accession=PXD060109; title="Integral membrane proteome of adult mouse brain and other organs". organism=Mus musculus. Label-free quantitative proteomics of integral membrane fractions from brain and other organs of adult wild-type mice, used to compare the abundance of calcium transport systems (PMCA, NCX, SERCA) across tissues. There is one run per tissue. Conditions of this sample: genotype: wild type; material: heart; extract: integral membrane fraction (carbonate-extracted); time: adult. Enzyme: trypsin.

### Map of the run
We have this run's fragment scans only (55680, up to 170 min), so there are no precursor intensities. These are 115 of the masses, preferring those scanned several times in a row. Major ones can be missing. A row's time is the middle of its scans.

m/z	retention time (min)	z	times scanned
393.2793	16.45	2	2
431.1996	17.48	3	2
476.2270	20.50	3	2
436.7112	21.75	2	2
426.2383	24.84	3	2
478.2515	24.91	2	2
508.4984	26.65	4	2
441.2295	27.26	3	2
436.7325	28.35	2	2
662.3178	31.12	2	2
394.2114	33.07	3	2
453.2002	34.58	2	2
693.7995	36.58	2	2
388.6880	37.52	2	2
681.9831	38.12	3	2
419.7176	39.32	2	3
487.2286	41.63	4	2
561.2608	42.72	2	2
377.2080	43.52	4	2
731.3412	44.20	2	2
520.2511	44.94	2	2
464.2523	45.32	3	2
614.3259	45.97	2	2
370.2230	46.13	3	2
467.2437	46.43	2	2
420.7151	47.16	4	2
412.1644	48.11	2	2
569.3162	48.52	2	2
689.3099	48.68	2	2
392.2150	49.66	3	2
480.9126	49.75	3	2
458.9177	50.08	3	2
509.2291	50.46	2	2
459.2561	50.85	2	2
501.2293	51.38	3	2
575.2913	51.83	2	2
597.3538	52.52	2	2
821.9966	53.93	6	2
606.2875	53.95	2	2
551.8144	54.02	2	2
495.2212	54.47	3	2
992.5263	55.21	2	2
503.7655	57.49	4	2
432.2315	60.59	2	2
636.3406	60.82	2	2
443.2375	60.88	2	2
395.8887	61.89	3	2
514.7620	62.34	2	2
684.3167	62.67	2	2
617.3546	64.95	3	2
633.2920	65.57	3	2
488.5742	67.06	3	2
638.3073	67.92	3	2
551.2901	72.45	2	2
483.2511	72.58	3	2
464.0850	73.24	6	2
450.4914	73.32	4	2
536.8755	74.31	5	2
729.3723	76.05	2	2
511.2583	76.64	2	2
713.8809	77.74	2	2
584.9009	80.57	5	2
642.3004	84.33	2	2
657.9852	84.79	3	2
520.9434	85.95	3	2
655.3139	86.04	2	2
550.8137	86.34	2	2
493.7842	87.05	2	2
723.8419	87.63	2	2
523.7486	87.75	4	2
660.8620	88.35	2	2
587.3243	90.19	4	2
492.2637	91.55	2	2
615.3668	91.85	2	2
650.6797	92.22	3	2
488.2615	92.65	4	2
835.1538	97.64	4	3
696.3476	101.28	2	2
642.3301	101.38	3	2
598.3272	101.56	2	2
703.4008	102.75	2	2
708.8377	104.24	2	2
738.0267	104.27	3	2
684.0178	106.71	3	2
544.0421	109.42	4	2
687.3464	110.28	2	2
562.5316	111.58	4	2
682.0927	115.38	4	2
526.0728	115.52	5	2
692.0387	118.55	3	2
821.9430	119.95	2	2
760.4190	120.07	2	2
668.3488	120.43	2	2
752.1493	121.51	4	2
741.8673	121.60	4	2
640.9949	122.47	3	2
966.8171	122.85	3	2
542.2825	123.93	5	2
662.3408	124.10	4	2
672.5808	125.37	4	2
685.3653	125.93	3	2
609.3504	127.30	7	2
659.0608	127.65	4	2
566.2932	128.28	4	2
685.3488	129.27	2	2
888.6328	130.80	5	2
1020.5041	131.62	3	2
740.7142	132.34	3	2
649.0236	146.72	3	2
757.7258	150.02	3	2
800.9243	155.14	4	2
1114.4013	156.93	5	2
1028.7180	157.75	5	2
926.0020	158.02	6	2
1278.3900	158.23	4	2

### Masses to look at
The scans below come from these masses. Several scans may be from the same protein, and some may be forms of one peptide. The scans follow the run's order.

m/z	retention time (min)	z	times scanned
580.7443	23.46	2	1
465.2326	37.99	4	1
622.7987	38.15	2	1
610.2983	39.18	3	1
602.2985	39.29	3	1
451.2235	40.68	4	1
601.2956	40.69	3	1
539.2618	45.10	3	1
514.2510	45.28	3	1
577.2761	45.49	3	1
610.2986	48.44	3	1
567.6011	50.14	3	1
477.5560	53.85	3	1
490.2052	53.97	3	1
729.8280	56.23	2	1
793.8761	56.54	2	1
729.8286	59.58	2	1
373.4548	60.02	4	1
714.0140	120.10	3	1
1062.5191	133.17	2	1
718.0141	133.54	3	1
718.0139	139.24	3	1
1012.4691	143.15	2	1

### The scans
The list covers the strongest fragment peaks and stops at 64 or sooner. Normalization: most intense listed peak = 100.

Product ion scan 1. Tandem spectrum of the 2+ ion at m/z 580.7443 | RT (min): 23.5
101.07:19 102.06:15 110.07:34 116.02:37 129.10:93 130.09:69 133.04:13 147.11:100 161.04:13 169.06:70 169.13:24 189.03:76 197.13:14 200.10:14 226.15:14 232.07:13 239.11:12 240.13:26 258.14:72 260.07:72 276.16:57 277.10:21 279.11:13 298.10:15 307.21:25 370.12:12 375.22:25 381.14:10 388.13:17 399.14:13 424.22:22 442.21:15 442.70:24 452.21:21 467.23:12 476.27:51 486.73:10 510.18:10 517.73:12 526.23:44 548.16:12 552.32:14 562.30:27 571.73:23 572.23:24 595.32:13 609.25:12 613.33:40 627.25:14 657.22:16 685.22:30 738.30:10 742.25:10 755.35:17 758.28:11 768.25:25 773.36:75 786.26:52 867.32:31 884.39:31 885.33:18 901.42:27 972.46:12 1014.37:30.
Labelled peaks: 101.07 is imm Q, 102.06 is imm E, 110.07 is imm H, 129.10 is y1-H2O+, 130.09 is y1-NH3+, 133.04 is imm C(cam), 147.11 is y1+, 161.04 is a1+, 189.03 is b1+, 200.10 is internal AQ, 232.07 is a2+, 239.11 is internal HT, 258.14 is y2-H2O+, 260.07 is b2+, 276.16 is y2+, 298.10 is internal C[Carbamidomethyl]H, 370.12 is b3-H2O+, 375.22 is y3+, 388.13 is b3+, 399.14 is internal C[Carbamidomethyl]HT, 442.21 is y7-H2O++, 442.70 is y7-NH3++, 467.23 is internal HTVE, 476.27 is y4+, 486.73 is y8++, 548.16 is b4+, 571.73 is parent-H2O++, 572.23 is parent-NH3++, 595.32 is y5-H2O+, 613.33 is y5+, 657.22 is a5+, 685.22 is b5+, 755.35 is y6-H2O+, 768.25 is b6-H2O+, 773.36 is y6+, 786.26 is b6+, 867.32 is b7-H2O+, 884.39 is y7-NH3+, 885.33 is b7+, 901.42 is y7+, 972.46 is y8+, 1014.37 is b8+
Interpretation: [Formyl]-C[Carbamidomethyl]AQC[Carbamidomethyl]HTVEK [good, 90%]

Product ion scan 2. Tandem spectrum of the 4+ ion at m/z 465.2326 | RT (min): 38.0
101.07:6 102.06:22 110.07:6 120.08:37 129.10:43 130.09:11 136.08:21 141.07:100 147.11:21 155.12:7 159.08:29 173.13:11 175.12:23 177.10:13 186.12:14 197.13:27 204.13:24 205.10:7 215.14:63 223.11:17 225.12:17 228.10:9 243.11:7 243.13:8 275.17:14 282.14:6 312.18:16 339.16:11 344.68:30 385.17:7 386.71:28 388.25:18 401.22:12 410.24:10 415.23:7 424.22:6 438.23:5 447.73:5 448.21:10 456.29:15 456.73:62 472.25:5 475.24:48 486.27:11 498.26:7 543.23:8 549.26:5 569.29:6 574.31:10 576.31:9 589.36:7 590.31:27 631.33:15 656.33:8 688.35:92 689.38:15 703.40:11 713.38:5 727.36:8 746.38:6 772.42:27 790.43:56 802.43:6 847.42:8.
Labelled peaks: 101.07 is imm Q, 120.08 is imm F, 129.10 is y1-H2O+, 130.09 is y1-NH3+, 136.08 is imm Y, 147.11 is y1+, 415.23 is b4+, 424.22 is y7++, 486.27 is b5+, 549.26 is y9++, 746.38 is y6+, 847.42 is y7+
Interpretation: KTGQAAGFSYTDANK[Carbamidomethyl]NK [speculative, 35%]

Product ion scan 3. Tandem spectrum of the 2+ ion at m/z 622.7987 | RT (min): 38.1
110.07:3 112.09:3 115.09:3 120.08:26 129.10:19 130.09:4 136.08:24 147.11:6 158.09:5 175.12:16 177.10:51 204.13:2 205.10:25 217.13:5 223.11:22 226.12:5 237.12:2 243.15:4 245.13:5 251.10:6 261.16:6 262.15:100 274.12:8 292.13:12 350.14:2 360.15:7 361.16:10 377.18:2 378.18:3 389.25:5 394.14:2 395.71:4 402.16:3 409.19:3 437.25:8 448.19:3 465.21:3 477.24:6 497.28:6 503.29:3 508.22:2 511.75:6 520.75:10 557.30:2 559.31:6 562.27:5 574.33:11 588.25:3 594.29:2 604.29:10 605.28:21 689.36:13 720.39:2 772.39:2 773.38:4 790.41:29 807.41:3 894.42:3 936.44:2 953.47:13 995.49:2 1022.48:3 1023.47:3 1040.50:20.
Labelled peaks: 120.08 is imm F, 129.10 is y1-H2O+, 130.09 is y1-NH3+, 136.08 is imm Y, 147.11 is y1+, 177.10 is a2+, 205.10 is b2+, 223.11 is internal SY-CO, 243.15 is y2-H2O+, 251.10 is internal SY, 261.16 is y2+, 274.12 is b3-H2O+, 292.13 is b3+, 389.25 is y3+, 395.71 is y7++, 402.16 is internal TDAN, 477.24 is y8++, 503.29 is y4+, 511.75 is y9-H2O++, 520.75 is y9++, 557.30 is y5-NH3+, 574.33 is y5+, 594.29 is y10++, 689.36 is y6+, 772.39 is y7-H2O+, 773.38 is y7-NH3+, 790.41 is y7+, 936.44 is y8-NH3+, 953.47 is y8+, 1022.48 is y9-H2O+, 1023.47 is y9-NH3+, 1040.50 is y9+
Interpretation: GFSYTDANKNK [firm, 99%]

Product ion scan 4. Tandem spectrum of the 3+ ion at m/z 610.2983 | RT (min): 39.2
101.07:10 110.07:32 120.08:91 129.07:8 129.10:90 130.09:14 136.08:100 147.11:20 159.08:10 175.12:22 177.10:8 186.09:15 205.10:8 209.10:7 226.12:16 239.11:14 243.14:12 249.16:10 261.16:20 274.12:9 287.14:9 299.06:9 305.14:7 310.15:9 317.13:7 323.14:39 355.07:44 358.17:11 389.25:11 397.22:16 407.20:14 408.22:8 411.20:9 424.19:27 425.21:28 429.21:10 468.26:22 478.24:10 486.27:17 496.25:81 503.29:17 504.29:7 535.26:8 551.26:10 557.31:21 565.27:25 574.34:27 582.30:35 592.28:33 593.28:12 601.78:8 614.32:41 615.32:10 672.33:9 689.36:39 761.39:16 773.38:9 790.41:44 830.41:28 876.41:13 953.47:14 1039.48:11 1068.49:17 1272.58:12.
Against scan 3, the neutral mass is about 584.29 Da heavier. Shared peaks include that scan's y1+, y2+, y3+, y4+, y5+, y6+, y7+ and y8+. Shifted by that mass: that scan's b3+ to 876.41 (b9+ here).
Labelled peaks: 101.07 is imm Q, 120.08 is imm F, 129.07 is internal AG, 129.10 is y1-H2O+, 130.09 is y1-NH3+, 136.08 is imm Y, 147.11 is y1+, 159.08 is internal TG, 177.10 is internal GF-CO, 186.09 is internal GQ, 205.10 is internal GF, 243.14 is y2-H2O+, 261.16 is y2+, 287.14 is internal TGQ, 358.17 is internal TGQA, 389.25 is y3+, 397.22 is b4-H2O+, 429.21 is internal DANK, 468.26 is b5-H2O+, 486.27 is b5+, 503.29 is y4+, 557.31 is b6+, 574.34 is y5+, 614.32 is b7+, 672.33 is y6-NH3+, 689.36 is y6+, 761.39 is b8+, 773.38 is y7-NH3+, 790.41 is y7+, 876.41 is b9+, 953.47 is y8+, 1039.48 is b10+, 1068.49 is y9+, 1272.58 is y11+
Interpretation: KTGQAAGFS[Formyl]YTDANKNK [good, 90%]

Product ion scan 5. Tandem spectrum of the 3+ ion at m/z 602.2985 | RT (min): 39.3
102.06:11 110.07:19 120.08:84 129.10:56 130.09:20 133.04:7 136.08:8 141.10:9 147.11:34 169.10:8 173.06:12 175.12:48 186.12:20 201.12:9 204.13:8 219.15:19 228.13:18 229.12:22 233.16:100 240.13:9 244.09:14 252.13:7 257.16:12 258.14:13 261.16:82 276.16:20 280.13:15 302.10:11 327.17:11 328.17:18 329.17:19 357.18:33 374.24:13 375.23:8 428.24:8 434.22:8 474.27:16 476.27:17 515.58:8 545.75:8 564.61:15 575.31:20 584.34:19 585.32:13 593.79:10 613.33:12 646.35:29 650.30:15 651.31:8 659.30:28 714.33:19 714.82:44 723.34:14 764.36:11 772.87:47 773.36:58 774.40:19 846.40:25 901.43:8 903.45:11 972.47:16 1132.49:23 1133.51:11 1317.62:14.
Against scan 1, this peptide measures about 644.40 Da heavier. Recurring here: that scan's y1+, y2+, y3+, y4+, y5+, y6+, y7+ and y8+.
Labelled peaks: 102.06 is imm E, 110.07 is imm H, 120.08 is imm F, 129.10 is y1-H2O+, 130.09 is y1-NH3+, 133.04 is imm C(cam), 147.11 is y1+, 201.12 is internal TV, 228.13 is internal VQ, 229.12 is internal VE, 233.16 is a2+, 258.14 is y2-H2O+, 261.16 is b2+, 276.16 is y2+, 375.23 is y3+, 476.27 is y4+, 515.58 is y12+++, 564.61 is y13+++, 613.33 is y5+, 650.30 is y10-H2O++, 659.30 is y10++, 714.33 is y11-H2O++, 714.82 is y11-NH3++, 723.34 is y11++, 764.36 is y12-NH3++, 772.87 is y12++, 773.36 is y6+, 846.40 is y13++, 901.43 is y7+, 972.47 is y8+, 1132.49 is y9+, 1317.62 is y10+
Interpretation: IFVQK[Carbamidomethyl]C[Carbamidomethyl]AQC[Carbamidomethyl]HTVEK [good, 90%]

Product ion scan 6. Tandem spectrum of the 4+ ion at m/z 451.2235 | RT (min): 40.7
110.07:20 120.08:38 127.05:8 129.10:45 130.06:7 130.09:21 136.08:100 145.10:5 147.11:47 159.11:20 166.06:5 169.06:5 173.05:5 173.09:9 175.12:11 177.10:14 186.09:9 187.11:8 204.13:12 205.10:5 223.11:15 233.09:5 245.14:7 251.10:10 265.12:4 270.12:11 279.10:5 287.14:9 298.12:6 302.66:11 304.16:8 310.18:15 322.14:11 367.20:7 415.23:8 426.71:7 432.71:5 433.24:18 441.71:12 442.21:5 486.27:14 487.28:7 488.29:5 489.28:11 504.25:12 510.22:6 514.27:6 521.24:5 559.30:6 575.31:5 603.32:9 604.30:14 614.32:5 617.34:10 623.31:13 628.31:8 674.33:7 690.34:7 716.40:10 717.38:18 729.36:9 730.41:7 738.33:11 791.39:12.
Against scan 4, this peptide measures about 27.01 Da lighter. Shared peaks include that scan's b5+, b7+ and y1+.
Labelled peaks: 120.08 is imm F, 129.10 is y1-H2O+, 130.09 is y1-NH3+, 136.08 is imm Y, 147.11 is y1+, 187.11 is y3-NH3++, 415.23 is b4+, 486.27 is b5+, 521.24 is y9++, 575.31 is y5+, 614.32 is b7+, 690.34 is y6+, 791.39 is y7+
Interpretation: KTGQAAGFSYTDANKN[Deamidated]K [fair, 75%]; or KTGQAAGFSYTDAN[Deamidated]KNK [speculative, 20%]

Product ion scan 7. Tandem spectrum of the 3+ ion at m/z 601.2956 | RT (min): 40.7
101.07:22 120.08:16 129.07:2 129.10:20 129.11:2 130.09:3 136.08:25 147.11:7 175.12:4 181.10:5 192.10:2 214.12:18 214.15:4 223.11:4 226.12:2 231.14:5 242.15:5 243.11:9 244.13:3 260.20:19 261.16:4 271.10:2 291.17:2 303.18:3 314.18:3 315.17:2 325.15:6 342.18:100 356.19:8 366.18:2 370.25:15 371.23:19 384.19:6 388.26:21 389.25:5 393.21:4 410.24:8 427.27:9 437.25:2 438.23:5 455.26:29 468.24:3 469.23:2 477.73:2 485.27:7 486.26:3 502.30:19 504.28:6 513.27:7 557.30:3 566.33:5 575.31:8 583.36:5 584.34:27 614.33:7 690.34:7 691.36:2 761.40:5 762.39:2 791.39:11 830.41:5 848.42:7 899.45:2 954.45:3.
Against scan 4, the neutral mass is about 27.01 Da lighter. Shared peaks include scan 4's b5+, b6+, b7+, b8+, y1+, y2+ and y3+.
Labelled peaks: 101.07 is imm Q, 120.08 is imm F, 129.10 is y1-H2O+, 130.09 is y1-NH3+, 136.08 is imm Y, 147.11 is y1+, 244.13 is y2-NH3+, 261.16 is y2+, 315.17 is internal AN[Deamidated]K, 389.25 is y3+, 469.23 is b5-NH3+, 477.73 is y8++, 486.26 is b5+, 504.28 is y4+, 557.30 is b6+, 575.31 is y5+, 614.33 is b7+, 690.34 is y6+, 761.40 is b8+, 791.39 is y7+, 830.41 is b9-H2O+, 848.42 is b9+, 954.45 is y8+
Interpretation: KTGQAAGFSYTDAN[Deamidated]KNK [firm, 98%]

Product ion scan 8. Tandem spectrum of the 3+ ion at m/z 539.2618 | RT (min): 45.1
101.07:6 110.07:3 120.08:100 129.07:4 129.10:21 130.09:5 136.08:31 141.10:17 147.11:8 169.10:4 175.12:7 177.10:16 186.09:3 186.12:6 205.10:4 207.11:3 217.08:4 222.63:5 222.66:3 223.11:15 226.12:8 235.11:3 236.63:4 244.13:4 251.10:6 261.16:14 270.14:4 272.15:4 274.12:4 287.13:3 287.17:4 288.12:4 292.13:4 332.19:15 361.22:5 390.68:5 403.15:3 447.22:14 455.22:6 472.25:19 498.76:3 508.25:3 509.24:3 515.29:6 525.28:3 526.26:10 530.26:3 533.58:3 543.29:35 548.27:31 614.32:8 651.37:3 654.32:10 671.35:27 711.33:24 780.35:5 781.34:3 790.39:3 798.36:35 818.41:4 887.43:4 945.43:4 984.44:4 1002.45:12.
Labelled peaks: 101.07 is imm Q, 120.08 is imm F, 129.07 is internal AG, 129.10 is y1-H2O+, 130.09 is y1-NH3+, 136.08 is imm Y, 147.11 is y1+, 177.10 is internal GF-CO, 186.09 is internal GQ, 186.12 is b1+, 205.10 is internal GF, 207.11 is internal FS-CO, 217.08 is internal TD, 223.11 is internal SY-CO, 235.11 is internal FS, 236.63 is b4++, 244.13 is y2-NH3+, 251.10 is internal SY, 261.16 is y2+, 270.14 is b2-NH3+, 272.15 is b5++, 274.12 is internal GFS-H2O, 287.13 is internal TGQ, 287.17 is b2+, 288.12 is internal TDA, 292.13 is internal GFS, 332.19 is y3+, 390.68 is y7-H2O++, 447.22 is y4+, 455.22 is b4-NH3+, 472.25 is b4+, 515.29 is a5+, 526.26 is b5-NH3+, 533.58 is parent-NH3+++, 543.29 is b5+, 548.27 is y5+, 614.32 is b6+, 654.32 is b7-NH3+, 671.35 is b7+, 711.33 is y6+, 780.35 is y7-H2O+, 781.34 is y7-NH3+, 798.36 is y7+, 818.41 is b8+, 887.43 is b9-H2O+, 945.43 is y8+, 984.44 is y9-H2O+, 1002.45 is y9+
Interpretation: [Carbamidomethyl]-KTGQAAGFSYTDANK [fair, 70%]; or K[Carbamidomethyl]TGQAAGFSYTDANK [speculative, 20%]

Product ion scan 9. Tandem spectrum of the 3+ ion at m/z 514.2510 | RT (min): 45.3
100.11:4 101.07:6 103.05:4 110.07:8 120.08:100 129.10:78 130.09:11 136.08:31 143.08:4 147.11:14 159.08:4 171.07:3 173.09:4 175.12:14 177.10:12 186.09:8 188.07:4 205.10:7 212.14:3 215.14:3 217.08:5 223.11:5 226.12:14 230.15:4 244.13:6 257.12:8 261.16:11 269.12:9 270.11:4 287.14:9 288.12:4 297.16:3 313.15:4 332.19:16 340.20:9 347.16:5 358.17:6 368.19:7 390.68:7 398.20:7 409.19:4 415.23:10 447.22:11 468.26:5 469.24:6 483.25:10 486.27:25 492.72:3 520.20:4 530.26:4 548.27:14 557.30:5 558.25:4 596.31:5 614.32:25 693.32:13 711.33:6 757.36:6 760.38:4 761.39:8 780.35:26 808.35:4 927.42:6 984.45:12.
Labelled peaks: no ion series assigned
Interpretation: unknown

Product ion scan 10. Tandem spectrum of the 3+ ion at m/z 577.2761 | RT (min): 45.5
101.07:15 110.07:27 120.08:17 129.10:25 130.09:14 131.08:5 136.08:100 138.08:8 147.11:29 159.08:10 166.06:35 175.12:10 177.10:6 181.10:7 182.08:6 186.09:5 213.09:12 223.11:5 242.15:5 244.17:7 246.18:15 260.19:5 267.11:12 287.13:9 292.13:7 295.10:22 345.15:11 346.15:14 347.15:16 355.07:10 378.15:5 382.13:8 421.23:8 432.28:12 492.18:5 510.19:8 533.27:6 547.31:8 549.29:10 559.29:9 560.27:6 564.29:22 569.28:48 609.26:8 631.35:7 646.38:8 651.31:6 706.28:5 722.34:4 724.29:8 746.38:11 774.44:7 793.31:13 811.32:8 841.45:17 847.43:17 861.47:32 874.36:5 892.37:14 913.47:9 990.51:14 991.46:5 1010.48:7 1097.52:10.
Labelled peaks: 101.07 is imm Q, 120.08 is imm F, 129.10 is y1-H2O+, 130.09 is y1-NH3+, 131.08 is y2++, 136.08 is imm Y, 147.11 is y1+, 159.08 is b2+, 287.13 is b3+, 292.13 is internal GFS, 631.35 is y5+, 651.31 is y11++, 722.34 is y13++, 746.38 is y6+, 847.43 is y7+, 1010.48 is y8+, 1097.52 is y9+
Interpretation: TGQAAGFSYTDANK[Carbamidomethyl]NK [fair, 70%]

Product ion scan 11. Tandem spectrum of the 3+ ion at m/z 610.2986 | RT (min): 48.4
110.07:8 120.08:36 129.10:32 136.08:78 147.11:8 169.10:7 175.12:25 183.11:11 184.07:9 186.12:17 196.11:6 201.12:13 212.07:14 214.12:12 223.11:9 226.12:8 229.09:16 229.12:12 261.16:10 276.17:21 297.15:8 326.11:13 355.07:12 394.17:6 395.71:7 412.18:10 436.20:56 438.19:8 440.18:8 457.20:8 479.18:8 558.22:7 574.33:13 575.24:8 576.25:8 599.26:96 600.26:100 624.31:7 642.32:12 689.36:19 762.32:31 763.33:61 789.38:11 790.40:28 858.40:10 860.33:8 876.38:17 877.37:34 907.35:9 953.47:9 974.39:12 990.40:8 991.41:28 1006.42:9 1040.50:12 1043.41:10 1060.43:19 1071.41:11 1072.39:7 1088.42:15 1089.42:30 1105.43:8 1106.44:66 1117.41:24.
Same precursor as scan 4, but 9 min later. A modification may sit on another residue here, which would move the fragments between the two sites. The peaks in common include that scan's y1+, y2+, y5+, y6+, y7+ and y8+.
Labelled peaks: 120.08 is imm F, 129.10 is y1-H2O+, 136.08 is imm Y, 147.11 is y1+, 261.16 is y2+, 297.15 is b3-H2O+, 395.71 is y7++, 574.33 is y5+, 624.31 is b7-H2O+, 642.32 is b7+, 689.36 is y6+, 789.38 is b8+, 790.40 is y7+, 858.40 is b9-H2O+, 953.47 is y8+, 1040.50 is y9+
Interpretation: KT[Formyl]GQAAGFSYTDANKNK [tentative, 60%]; or K[Formyl]TGQAAGFSYTDANKNK [speculative, 15%]; or [Formyl]-KTGQAAGFSYTDANKNK [speculative, 10%]

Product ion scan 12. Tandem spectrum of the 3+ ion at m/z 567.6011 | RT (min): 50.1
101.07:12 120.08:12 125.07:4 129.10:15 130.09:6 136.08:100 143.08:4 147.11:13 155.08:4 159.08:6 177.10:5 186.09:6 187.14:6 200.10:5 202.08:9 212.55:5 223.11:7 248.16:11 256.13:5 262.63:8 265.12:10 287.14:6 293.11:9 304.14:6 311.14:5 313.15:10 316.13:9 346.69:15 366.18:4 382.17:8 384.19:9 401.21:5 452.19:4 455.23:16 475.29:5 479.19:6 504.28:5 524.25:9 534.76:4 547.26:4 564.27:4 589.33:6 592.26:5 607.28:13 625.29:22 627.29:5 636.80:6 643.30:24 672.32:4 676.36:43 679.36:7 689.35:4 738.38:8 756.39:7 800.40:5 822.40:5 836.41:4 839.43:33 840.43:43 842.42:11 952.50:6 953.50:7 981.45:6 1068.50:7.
Relative to scan 4, the neutral mass is about 128.09 Da lighter. The peaks in common include that scan's y1+, y6+ and y9+.
Labelled peaks: 101.07 is imm Q, 120.08 is imm F, 129.10 is y1-H2O+, 130.09 is y1-NH3+, 136.08 is imm Y, 147.11 is y1+, 159.08 is b2+, 200.10 is internal AAG, 287.14 is b3+, 534.76 is y9++, 636.80 is y11++, 672.32 is y12++, 689.35 is y6+, 800.40 is y7-H2O+, 981.45 is y8+, 1068.50 is y9+
Interpretation: TGQAAGFSYT[Formyl]DANKNK [tentative, 60%]; or TGQAAGFS[Formyl]YTDANKNK [speculative, 10%]

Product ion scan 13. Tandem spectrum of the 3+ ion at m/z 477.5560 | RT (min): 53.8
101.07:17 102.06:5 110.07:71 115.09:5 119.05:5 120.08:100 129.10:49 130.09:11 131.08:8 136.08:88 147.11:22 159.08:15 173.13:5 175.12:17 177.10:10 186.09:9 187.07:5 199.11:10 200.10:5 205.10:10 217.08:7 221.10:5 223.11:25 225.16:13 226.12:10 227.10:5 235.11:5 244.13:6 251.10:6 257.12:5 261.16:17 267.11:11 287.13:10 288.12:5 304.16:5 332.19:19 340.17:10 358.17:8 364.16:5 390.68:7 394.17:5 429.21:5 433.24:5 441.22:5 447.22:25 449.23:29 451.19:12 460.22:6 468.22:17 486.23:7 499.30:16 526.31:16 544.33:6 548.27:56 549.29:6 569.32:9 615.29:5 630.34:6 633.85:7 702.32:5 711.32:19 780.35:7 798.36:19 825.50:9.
Against scan 4, the neutral mass is about 398.23 Da lighter. Recurring here: that scan's y1+ and y2+. Moved by the same mass: scan 4's b6+ to 159.08 (b2+ here).
Labelled peaks: 101.07 is imm Q, 120.08 is imm F, 129.10 is y1-H2O+, 130.09 is y1-NH3+, 131.08 is y2++, 136.08 is imm Y, 147.11 is y1+, 159.08 is b2+, 177.10 is internal GF-CO, 186.09 is internal GQ, 187.07 is internal DA, 200.10 is internal QA, 205.10 is internal GF, 217.08 is internal TD, 223.11 is internal SY-CO, 235.11 is internal FS, 244.13 is y2-NH3+, 251.10 is internal SY, 257.12 is internal GQA, 261.16 is y2+, 287.13 is b3+, 288.12 is internal TDA, 332.19 is y3+, 340.17 is b4-H2O+, 358.17 is b4+, 390.68 is y7-H2O++, 429.21 is b5+, 447.22 is y4+, 468.22 is b6-H2O+, 486.23 is b6+, 548.27 is y5+, 615.29 is b7-H2O+, 702.32 is b8-H2O+, 711.32 is y6+, 780.35 is y7-H2O+, 798.36 is y7+
Interpretation: TGQAAGFSYTDANK [firm, 99%]

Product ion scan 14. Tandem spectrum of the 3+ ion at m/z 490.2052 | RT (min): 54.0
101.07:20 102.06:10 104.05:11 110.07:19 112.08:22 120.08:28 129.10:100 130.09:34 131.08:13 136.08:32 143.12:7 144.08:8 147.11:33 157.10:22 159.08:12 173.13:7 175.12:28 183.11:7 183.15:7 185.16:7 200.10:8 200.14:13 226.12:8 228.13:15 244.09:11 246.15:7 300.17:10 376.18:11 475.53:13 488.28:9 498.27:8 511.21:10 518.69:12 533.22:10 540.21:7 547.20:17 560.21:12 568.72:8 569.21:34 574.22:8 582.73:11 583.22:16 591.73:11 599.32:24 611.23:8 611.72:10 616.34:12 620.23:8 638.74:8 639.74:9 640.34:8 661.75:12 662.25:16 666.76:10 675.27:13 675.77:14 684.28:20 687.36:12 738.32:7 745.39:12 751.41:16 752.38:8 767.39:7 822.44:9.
Labelled peaks: 101.07 is imm Q, 120.08 is imm F, 129.10 is y1-H2O+, 130.09 is y1-NH3+, 131.08 is y2++, 136.08 is imm Y, 147.11 is y1+, 159.08 is b2+, 200.10 is internal AAG, 582.73 is y11-H2O++, 583.22 is y11-NH3++, 591.73 is y11++, 675.27 is y13-H2O++, 675.77 is y13-NH3++, 684.28 is y13++
Interpretation: TGQAAGFSYTDANK, carrying a calcium ion in place of two protons (+37.947 Da) at an undetermined site [tentative, 40%]

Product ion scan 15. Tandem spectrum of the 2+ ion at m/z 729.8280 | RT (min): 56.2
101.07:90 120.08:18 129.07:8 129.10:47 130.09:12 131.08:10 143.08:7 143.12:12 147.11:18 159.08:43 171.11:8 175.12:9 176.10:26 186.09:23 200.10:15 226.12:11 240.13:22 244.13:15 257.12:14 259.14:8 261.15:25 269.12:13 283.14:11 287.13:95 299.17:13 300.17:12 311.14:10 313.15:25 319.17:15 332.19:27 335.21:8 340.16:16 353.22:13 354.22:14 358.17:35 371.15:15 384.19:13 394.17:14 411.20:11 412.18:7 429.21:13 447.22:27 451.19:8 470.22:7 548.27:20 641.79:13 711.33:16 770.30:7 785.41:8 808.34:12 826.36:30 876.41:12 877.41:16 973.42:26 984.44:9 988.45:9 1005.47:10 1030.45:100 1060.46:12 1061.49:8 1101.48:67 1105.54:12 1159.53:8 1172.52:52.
Compared with scan 13, this peptide measures about 28.00 Da heavier. The peaks in common include scan 13's b4+, b5+, y1+, y2+, y3+, y4+, y5+ and y6+. Moved by the same mass: that scan's y7+ to 826.36.
Labelled peaks: 101.07 is imm Q, 120.08 is imm F, 129.07 is internal AG, 129.10 is y1-H2O+, 130.09 is y1-NH3+, 131.08 is a2+, 143.08 is internal AA, 147.11 is y1+, 159.08 is b2+, 186.09 is internal GQ, 200.10 is internal QA, 244.13 is y2-NH3+, 257.12 is internal GQA, 259.14 is a3+, 261.15 is y2+, 269.12 is b3-H2O+, 287.13 is b3+, 332.19 is y3+, 340.16 is b4-H2O+, 358.17 is b4+, 411.20 is b5-H2O+, 412.18 is b5-NH3+, 429.21 is b5+, 447.22 is y4+, 548.27 is y5+, 641.79 is y12-H2O++, 711.33 is y6+, 808.34 is y7-H2O+, 826.36 is y7+, 973.42 is y8+, 1030.45 is y9+, 1101.48 is y10+, 1172.52 is y11+
Interpretation: TGQAAGFS[Formyl]YTDANK [good, 90%]

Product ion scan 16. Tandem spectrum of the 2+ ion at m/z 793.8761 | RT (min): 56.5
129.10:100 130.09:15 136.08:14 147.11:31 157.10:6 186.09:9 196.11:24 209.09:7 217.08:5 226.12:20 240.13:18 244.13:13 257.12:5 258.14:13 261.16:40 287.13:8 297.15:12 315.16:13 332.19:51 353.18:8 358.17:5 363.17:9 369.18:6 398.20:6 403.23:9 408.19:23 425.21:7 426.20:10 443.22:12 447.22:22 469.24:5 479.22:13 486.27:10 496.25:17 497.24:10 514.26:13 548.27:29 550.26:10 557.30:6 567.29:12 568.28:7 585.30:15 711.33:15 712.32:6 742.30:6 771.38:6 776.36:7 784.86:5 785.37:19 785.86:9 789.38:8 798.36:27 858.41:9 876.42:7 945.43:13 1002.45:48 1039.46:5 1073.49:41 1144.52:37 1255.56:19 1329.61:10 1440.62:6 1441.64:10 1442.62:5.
Relative to scan 15, this peptide measures about 128.10 Da heavier. Recurring here: scan 15's y1+, y2+, y3+, y4+, y5+ and y6+.
Labelled peaks: 129.10 is a1+, 130.09 is y1-NH3+, 136.08 is imm Y, 147.11 is y1+, 157.10 is b1+, 186.09 is internal GQ, 217.08 is internal TD, 240.13 is b2-H2O+, 244.13 is y2-NH3+, 257.12 is internal GQA, 258.14 is b2+, 261.16 is y2+, 287.13 is internal TGQ, 297.15 is b3-H2O+, 315.16 is b3+, 332.19 is y3+, 358.17 is internal TGQA, 363.17 is internal AGFS, 425.21 is b4-H2O+, 426.20 is b4-NH3+, 443.22 is b4+, 447.22 is y4+, 486.27 is a5+, 496.25 is b5-H2O+, 497.24 is b5-NH3+, 514.26 is b5+, 548.27 is y5+, 557.30 is a6+, 567.29 is b6-H2O+, 568.28 is b6-NH3+, 585.30 is b6+, 711.33 is y6+, 771.38 is b8-H2O+, 784.86 is parent-H2O++, 785.37 is parent-NH3++, 789.38 is b8+, 798.36 is y7+, 858.41 is b9-H2O+, 876.42 is b9+, 945.43 is y8+, 1002.45 is y9+, 1073.49 is y10+, 1144.52 is y11+, 1255.56 is b12+, 1329.61 is y13+, 1440.62 is b14+, 1441.64 is b14+ isotope
Interpretation: [Formyl]-KTGQAAGFSYTDANK [good, 90%]

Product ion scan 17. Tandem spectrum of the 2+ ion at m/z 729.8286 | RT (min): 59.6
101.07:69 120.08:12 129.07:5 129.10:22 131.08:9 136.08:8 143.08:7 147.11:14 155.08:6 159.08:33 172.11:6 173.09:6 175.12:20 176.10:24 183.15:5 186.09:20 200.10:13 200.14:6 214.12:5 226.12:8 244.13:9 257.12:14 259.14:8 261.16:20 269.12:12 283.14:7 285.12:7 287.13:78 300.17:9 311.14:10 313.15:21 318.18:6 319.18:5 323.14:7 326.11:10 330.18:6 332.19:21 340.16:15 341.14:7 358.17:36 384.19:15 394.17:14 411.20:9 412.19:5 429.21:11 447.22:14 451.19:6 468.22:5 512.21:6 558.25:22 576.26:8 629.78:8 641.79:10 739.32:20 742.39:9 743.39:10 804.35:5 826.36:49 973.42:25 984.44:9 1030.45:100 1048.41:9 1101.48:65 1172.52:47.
The same precursor as scan 15, but 3 min later. A modification may sit on another residue here, which would move the fragments between the two sites. The peaks in common include that scan's y2+, y3+, y4+, y7+, y8+, y9+, y10+ and y11+.
Labelled peaks: 101.07 is imm Q, 120.08 is imm F, 129.07 is internal AG, 129.10 is y1-H2O+, 131.08 is a2+, 136.08 is imm Y, 143.08 is internal AA, 147.11 is y1+, 159.08 is b2+, 172.11 is internal QA-CO, 186.09 is internal GQ, 200.10 is internal QA, 244.13 is y2-NH3+, 257.12 is internal GQA, 259.14 is a3+, 261.16 is y2+, 269.12 is b3-H2O+, 287.13 is b3+, 330.18 is a4+, 332.19 is y3+, 340.16 is b4-H2O+, 341.14 is b4-NH3+, 358.17 is b4+, 411.20 is b5-H2O+, 412.19 is b5-NH3+, 429.21 is b5+, 447.22 is y4+, 468.22 is b6-H2O+, 558.25 is y5-H2O+, 576.26 is y5+, 641.79 is y12-H2O++, 739.32 is y6+, 826.36 is y7+, 973.42 is y8+, 1030.45 is y9+, 1101.48 is y10+, 1172.52 is y11+
Interpretation: TGQAAGFSYT[Formyl]DANK [good, 90%]

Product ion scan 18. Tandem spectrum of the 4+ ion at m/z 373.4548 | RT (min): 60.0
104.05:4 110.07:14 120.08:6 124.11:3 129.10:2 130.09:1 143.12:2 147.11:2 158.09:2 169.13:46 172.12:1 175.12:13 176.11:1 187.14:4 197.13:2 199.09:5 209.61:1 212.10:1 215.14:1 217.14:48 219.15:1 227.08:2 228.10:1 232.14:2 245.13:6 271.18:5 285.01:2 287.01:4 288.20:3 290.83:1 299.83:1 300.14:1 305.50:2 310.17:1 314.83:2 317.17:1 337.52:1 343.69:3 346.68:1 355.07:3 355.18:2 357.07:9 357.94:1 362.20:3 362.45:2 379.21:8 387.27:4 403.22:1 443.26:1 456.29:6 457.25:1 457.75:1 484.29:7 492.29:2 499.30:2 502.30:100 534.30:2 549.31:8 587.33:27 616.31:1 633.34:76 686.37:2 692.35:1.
Labelled peaks: 110.07 is imm H, 120.08 is imm F, 158.09 is y1-NH3+, 175.12 is y1+, 232.14 is y2+, 314.83 is b8+++, 337.52 is y9+++, 343.69 is y6++, 346.68 is b6++, 379.21 is y3+, 403.22 is b7++, 457.25 is y8++, 492.29 is y4+, 549.31 is y5+, 686.37 is y6+, 692.35 is b6+
Interpretation: HK[Carbamidomethyl]TGPNLHGLFGR [speculative, 20%]; or H[Carbamidomethyl]KTGPNLHGLFGR [speculative, 10%]; or [Carbamidomethyl]-HKTGPNLHGLFGR [speculative, 10%]

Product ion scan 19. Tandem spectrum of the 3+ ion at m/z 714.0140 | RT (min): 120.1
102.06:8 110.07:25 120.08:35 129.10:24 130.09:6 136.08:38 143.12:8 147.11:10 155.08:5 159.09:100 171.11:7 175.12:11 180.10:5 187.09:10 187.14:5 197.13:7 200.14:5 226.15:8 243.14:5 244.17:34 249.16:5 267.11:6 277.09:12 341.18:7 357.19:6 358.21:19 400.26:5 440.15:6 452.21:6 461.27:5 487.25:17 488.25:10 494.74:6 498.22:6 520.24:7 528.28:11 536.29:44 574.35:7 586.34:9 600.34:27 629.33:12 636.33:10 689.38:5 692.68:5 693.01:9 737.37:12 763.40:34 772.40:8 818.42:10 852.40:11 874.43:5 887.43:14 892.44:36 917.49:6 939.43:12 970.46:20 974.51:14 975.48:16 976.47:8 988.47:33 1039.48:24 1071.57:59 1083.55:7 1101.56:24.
Labelled peaks: 102.06 is imm E, 129.10 is y1-H2O+, 130.09 is y1-NH3+, 136.08 is imm Y, 143.12 is internal GI-CO, 147.11 is y1+, 159.09 is imm W, 171.11 is internal GI, 226.15 is y2-H2O+, 243.14 is internal LE, 244.17 is y2+, 277.09 is internal M[Oxidation]E, 341.18 is y3-NH3+, 358.21 is y3+, 400.26 is b4+, 440.15 is internal M[Oxidation]EY, 487.25 is y4+, 488.25 is y8-CH4SO++, 494.74 is b9++, 520.24 is y8++, 586.34 is b5+, 600.34 is y5+, 692.68 is parent-CH4SO+++, 693.01 is parent-CH4SO+++ isotope, 763.40 is y6+, 772.40 is b7+, 874.43 is y7-H2O+, 887.43 is b8+, 892.44 is y7+, 970.46 is b9-H2O+, 975.48 is y8-CH4SO+, 988.47 is b9+, 1039.48 is y8+, 1083.55 is b10-H2O+, 1101.56 is b10+
Interpretation: KGITWGEDTLM[Oxidation]EYLENPK [firm, 99%]

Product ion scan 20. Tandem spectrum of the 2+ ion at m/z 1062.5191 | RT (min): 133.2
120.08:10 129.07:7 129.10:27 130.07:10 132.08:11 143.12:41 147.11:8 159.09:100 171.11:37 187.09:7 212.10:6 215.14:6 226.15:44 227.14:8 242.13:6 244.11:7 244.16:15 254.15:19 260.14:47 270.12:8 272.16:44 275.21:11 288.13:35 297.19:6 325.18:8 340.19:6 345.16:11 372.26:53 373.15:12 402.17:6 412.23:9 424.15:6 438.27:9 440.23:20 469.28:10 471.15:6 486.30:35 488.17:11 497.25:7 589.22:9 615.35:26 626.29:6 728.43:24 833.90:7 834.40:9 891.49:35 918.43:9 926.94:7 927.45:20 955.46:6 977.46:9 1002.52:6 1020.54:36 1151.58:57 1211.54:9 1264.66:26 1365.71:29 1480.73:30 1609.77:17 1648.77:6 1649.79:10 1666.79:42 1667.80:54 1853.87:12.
Labelled peaks: 129.10 is y1-H2O+, 143.12 is a2+, 147.11 is y1+, 159.09 is imm W, 171.11 is b2+, 212.10 is internal NP, 215.14 is internal IT, 226.15 is internal PK, 244.11 is internal WG, 244.16 is a3+, 254.15 is b3-H2O+, 260.14 is internal TW-CO, 270.12 is internal TW-H2O, 272.16 is b3+, 275.21 is y2+, 288.13 is internal TW, 345.16 is internal TWG, 372.26 is y3+, 373.15 is internal WGE, 440.23 is b4-H2O+, 469.28 is y4-NH3+, 486.30 is y4+, 497.25 is b5-H2O+, 615.35 is y5+, 626.29 is b6-H2O+, 728.43 is y6+, 833.90 is y14++, 834.40 is y14++ isotope, 891.49 is y7+, 918.43 is y15-NH3++, 926.94 is y15++, 955.46 is b9-H2O+, 977.46 is y16++, 1002.52 is y8-H2O+, 1020.54 is y8+, 1151.58 is y9+, 1264.66 is y10+, 1365.71 is y11+, 1480.73 is y12+, 1609.77 is y13+, 1648.77 is y14-H2O+, 1649.79 is y14-NH3+, 1666.79 is y14+, 1667.80 is y14+ isotope
Interpretation: GITWGEDTLMEYLENPKK [firm, 99%]

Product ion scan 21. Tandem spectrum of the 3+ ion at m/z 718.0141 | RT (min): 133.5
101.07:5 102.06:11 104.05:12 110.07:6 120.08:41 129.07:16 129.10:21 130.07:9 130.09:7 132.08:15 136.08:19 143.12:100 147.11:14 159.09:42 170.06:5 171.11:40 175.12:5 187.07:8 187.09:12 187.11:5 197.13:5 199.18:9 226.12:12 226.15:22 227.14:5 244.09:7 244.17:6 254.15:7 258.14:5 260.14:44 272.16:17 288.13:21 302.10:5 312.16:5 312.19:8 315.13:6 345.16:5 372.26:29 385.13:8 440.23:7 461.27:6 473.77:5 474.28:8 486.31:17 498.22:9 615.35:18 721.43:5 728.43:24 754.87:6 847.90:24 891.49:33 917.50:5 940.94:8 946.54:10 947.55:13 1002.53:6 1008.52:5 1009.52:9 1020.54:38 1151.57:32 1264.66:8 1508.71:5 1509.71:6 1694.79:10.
Against scan 20, this peptide measures about 28.00 Da heavier. Shared peaks include that scan's y3+, y4+, y5+, y6+, y7+, y8+, y9+ and y10+. Shifted by that mass, divided by the ion's charge: scan 20's y14+ to 1694.79, y14++ to 847.90, y15++ to 940.94.
Labelled peaks: 102.06 is imm E, 104.05 is imm M, 129.10 is y1-H2O+, 130.09 is y1-NH3+, 136.08 is imm Y, 143.12 is a2+, 147.11 is y1+, 159.09 is imm W, 171.11 is b2+, 187.07 is internal GE, 226.15 is internal PK, 244.17 is a3+, 254.15 is b3-H2O+, 260.14 is internal TW-CO, 272.16 is b3+, 288.13 is internal TW, 302.10 is internal GED, 345.16 is internal TWG, 372.26 is y3+, 440.23 is b4-H2O+, 486.31 is y4+, 615.35 is y5+, 728.43 is y6+, 754.87 is y12++, 847.90 is y14++, 891.49 is y7+, 940.94 is y15++, 1002.53 is y8-H2O+, 1020.54 is y8+, 1151.57 is y9+, 1264.66 is y10+, 1694.79 is y14+
Interpretation: GITWGEDT[Formyl]LMEYLENPKK [good, 85%]

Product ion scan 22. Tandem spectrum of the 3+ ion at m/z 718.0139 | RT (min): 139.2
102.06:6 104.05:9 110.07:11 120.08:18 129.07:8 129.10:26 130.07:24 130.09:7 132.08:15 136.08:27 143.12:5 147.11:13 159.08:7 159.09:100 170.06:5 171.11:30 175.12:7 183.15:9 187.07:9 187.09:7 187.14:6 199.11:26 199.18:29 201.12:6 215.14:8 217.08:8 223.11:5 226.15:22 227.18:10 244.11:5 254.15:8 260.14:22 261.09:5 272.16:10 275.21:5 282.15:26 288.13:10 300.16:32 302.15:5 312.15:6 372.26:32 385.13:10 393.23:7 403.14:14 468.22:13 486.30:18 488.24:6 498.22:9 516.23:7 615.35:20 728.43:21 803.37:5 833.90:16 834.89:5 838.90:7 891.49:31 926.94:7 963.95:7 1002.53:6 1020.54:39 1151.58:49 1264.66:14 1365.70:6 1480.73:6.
Same precursor as scan 21, but 6 min later. A modification may sit on another residue here, which would move the fragments between the two sites. Recurring here: scan 21's y3+, y4+, y5+, y6+, y7+, y8+, y9+ and y10+.
Labelled peaks: 102.06 is imm E, 104.05 is imm M, 129.10 is y1-H2O+, 130.09 is y1-NH3+, 136.08 is imm Y, 147.11 is y1+, 159.08 is internal GE-CO, 159.09 is imm W, 171.11 is a2+, 187.07 is internal GE, 187.14 is internal IT-CO, 199.11 is b2+, 215.14 is internal IT, 217.08 is internal DT, 226.15 is internal PK, 244.11 is internal WG, 260.14 is internal TW-CO, 261.09 is internal ME, 272.16 is a3+, 275.21 is y2+, 282.15 is b3-H2O+, 288.13 is internal TW, 300.16 is b3+, 372.26 is y3+, 403.14 is internal GEDT, 468.22 is b4-H2O+, 486.30 is y4+, 615.35 is y5+, 728.43 is y6+, 833.90 is y14++, 891.49 is y7+, 926.94 is y15++, 1002.53 is y8-H2O+, 1020.54 is y8+, 1151.58 is y9+, 1264.66 is y10+, 1365.70 is y11+, 1480.73 is y12+
Interpretation: [Formyl]-GITWGEDTLMEYLENPKK [fair, 75%]; or GIT[Formyl]WGEDTLMEYLENPKK [speculative, 15%]

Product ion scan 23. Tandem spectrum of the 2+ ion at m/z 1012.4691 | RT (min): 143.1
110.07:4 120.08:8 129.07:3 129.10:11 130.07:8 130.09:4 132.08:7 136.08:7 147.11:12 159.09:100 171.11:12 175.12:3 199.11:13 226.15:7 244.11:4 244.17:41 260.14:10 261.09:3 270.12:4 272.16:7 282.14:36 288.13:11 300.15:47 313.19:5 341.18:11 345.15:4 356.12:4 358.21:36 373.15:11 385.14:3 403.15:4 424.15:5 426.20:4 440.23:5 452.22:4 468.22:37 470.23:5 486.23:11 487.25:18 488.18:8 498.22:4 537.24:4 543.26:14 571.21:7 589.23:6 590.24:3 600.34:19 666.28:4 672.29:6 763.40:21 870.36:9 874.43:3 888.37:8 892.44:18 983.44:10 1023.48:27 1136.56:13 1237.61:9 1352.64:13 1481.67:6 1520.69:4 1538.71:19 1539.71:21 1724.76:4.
Against scan 21, the neutral mass is about 128.10 Da lighter. Recurring here: that scan's y1+. Moved by the same mass: scan 21's y3+ to 244.17 (y2+ here), y4+ to 358.21 (y3+ here), y5+ to 487.25 (y4+ here), y6+ to 600.34 (y5+ here), y7+ to 763.40 (y6+ here).
Labelled peaks: 129.10 is y1-H2O+, 130.09 is y1-NH3+, 136.08 is imm Y, 147.11 is y1+, 159.09 is imm W, 171.11 is a2+, 199.11 is b2+, 226.15 is y2-H2O+, 244.11 is internal WG, 244.17 is y2+, 260.14 is internal TW-CO, 261.09 is internal ME, 270.12 is internal TW-H2O, 272.16 is a3+, 282.14 is b3-H2O+, 288.13 is internal TW, 300.15 is b3+, 341.18 is y3-NH3+, 345.15 is internal TWG, 358.21 is y3+, 373.15 is internal WGE, 403.15 is internal GEDT, 424.15 is internal MEY, 468.22 is b4-H2O+, 470.23 is y4-NH3+, 486.23 is b4+, 487.25 is y4+, 488.18 is internal WGED, 537.24 is internal LMEY, 543.26 is b5+, 600.34 is y5+, 672.29 is b6+, 763.40 is y6+, 870.36 is b8-H2O+, 874.43 is y7-H2O+, 888.37 is b8+, 892.44 is y7+, 983.44 is b9-H2O+, 1023.48 is y8+, 1136.56 is y9+, 1237.61 is y10+, 1352.64 is y11+, 1481.67 is y12+, 1520.69 is y13-H2O+, 1538.71 is y13+, 1539.71 is y13+ isotope, 1724.76 is y14+
Interpretation: [Formyl]-GITWGEDTLMEYLENPK [good, 85%]

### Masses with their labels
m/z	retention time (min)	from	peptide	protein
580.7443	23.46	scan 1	[Formyl]-C[Carbamidomethyl]AQC[Carbamidomethyl]HTVEK	Cycs (or a close relative)
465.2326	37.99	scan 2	KTGQAAGFSYTDANK[Carbamidomethyl]NK (only a guess)	Cycs, if the peptide is right
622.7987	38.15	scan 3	GFSYTDANKNK	Cycs (or a close relative)
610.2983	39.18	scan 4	KTGQAAGFS[Formyl]YTDANKNK	Cycs
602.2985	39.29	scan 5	IFVQK[Carbamidomethyl]C[Carbamidomethyl]AQC[Carbamidomethyl]HTVEK	Cycs (or a close relative)
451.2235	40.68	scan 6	KTGQAAGFSYTDANKN[Deamidated]K (site uncertain)	Cycs
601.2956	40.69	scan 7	KTGQAAGFSYTDAN[Deamidated]KNK	Cycs
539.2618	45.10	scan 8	[Carbamidomethyl]-KTGQAAGFSYTDANK (site uncertain)	Cycs
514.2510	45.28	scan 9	no label	-
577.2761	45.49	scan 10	TGQAAGFSYTDANK[Carbamidomethyl]NK (uncertain)	Cycs, if the peptide is right
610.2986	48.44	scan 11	KT[Formyl]GQAAGFSYTDANKNK (site uncertain)	Cycs
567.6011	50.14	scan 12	TGQAAGFSYT[Formyl]DANKNK (uncertain)	Cycs, if the peptide is right
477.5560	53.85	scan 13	TGQAAGFSYTDANK	Cycs
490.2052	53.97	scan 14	TGQAAGFSYTDANK + a calcium ion in place of two protons (+37.947 Da) (site open) (only a guess)	Cycs, if the peptide is right
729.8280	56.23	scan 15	TGQAAGFS[Formyl]YTDANK	Cycs
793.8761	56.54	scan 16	[Formyl]-KTGQAAGFSYTDANK	Cycs
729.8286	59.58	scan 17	TGQAAGFSYT[Formyl]DANK	Cycs
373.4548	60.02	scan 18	HK[Carbamidomethyl]TGPNLHGLFGR (only a guess)	Cycs, if the peptide is right
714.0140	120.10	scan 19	KGITWGEDTLM[Oxidation]EYLENPK	Cycs
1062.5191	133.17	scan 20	GITWGEDTLMEYLENPKK	Cycs
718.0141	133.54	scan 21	GITWGEDT[Formyl]LMEYLENPKK	Cycs
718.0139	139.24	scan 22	[Formyl]-GITWGEDTLMEYLENPKK (site uncertain)	Cycs
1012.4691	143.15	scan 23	[Formyl]-GITWGEDTLMEYLENPK	Cycs

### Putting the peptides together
- Scans 1, 3, 4, 5, 6, 7, 8, 11, 13, 15, 16, 17, 19, 20, 21, 22 and 23: 9 peptides of Cytochrome c, somatic (Cycs, P62897). These scans cover residues 10-23 and 40-74 of its 105 residues. 3 of the peptides could also come from a close relative. Scans 2, 10, 12, 14 and 18 may belong here too.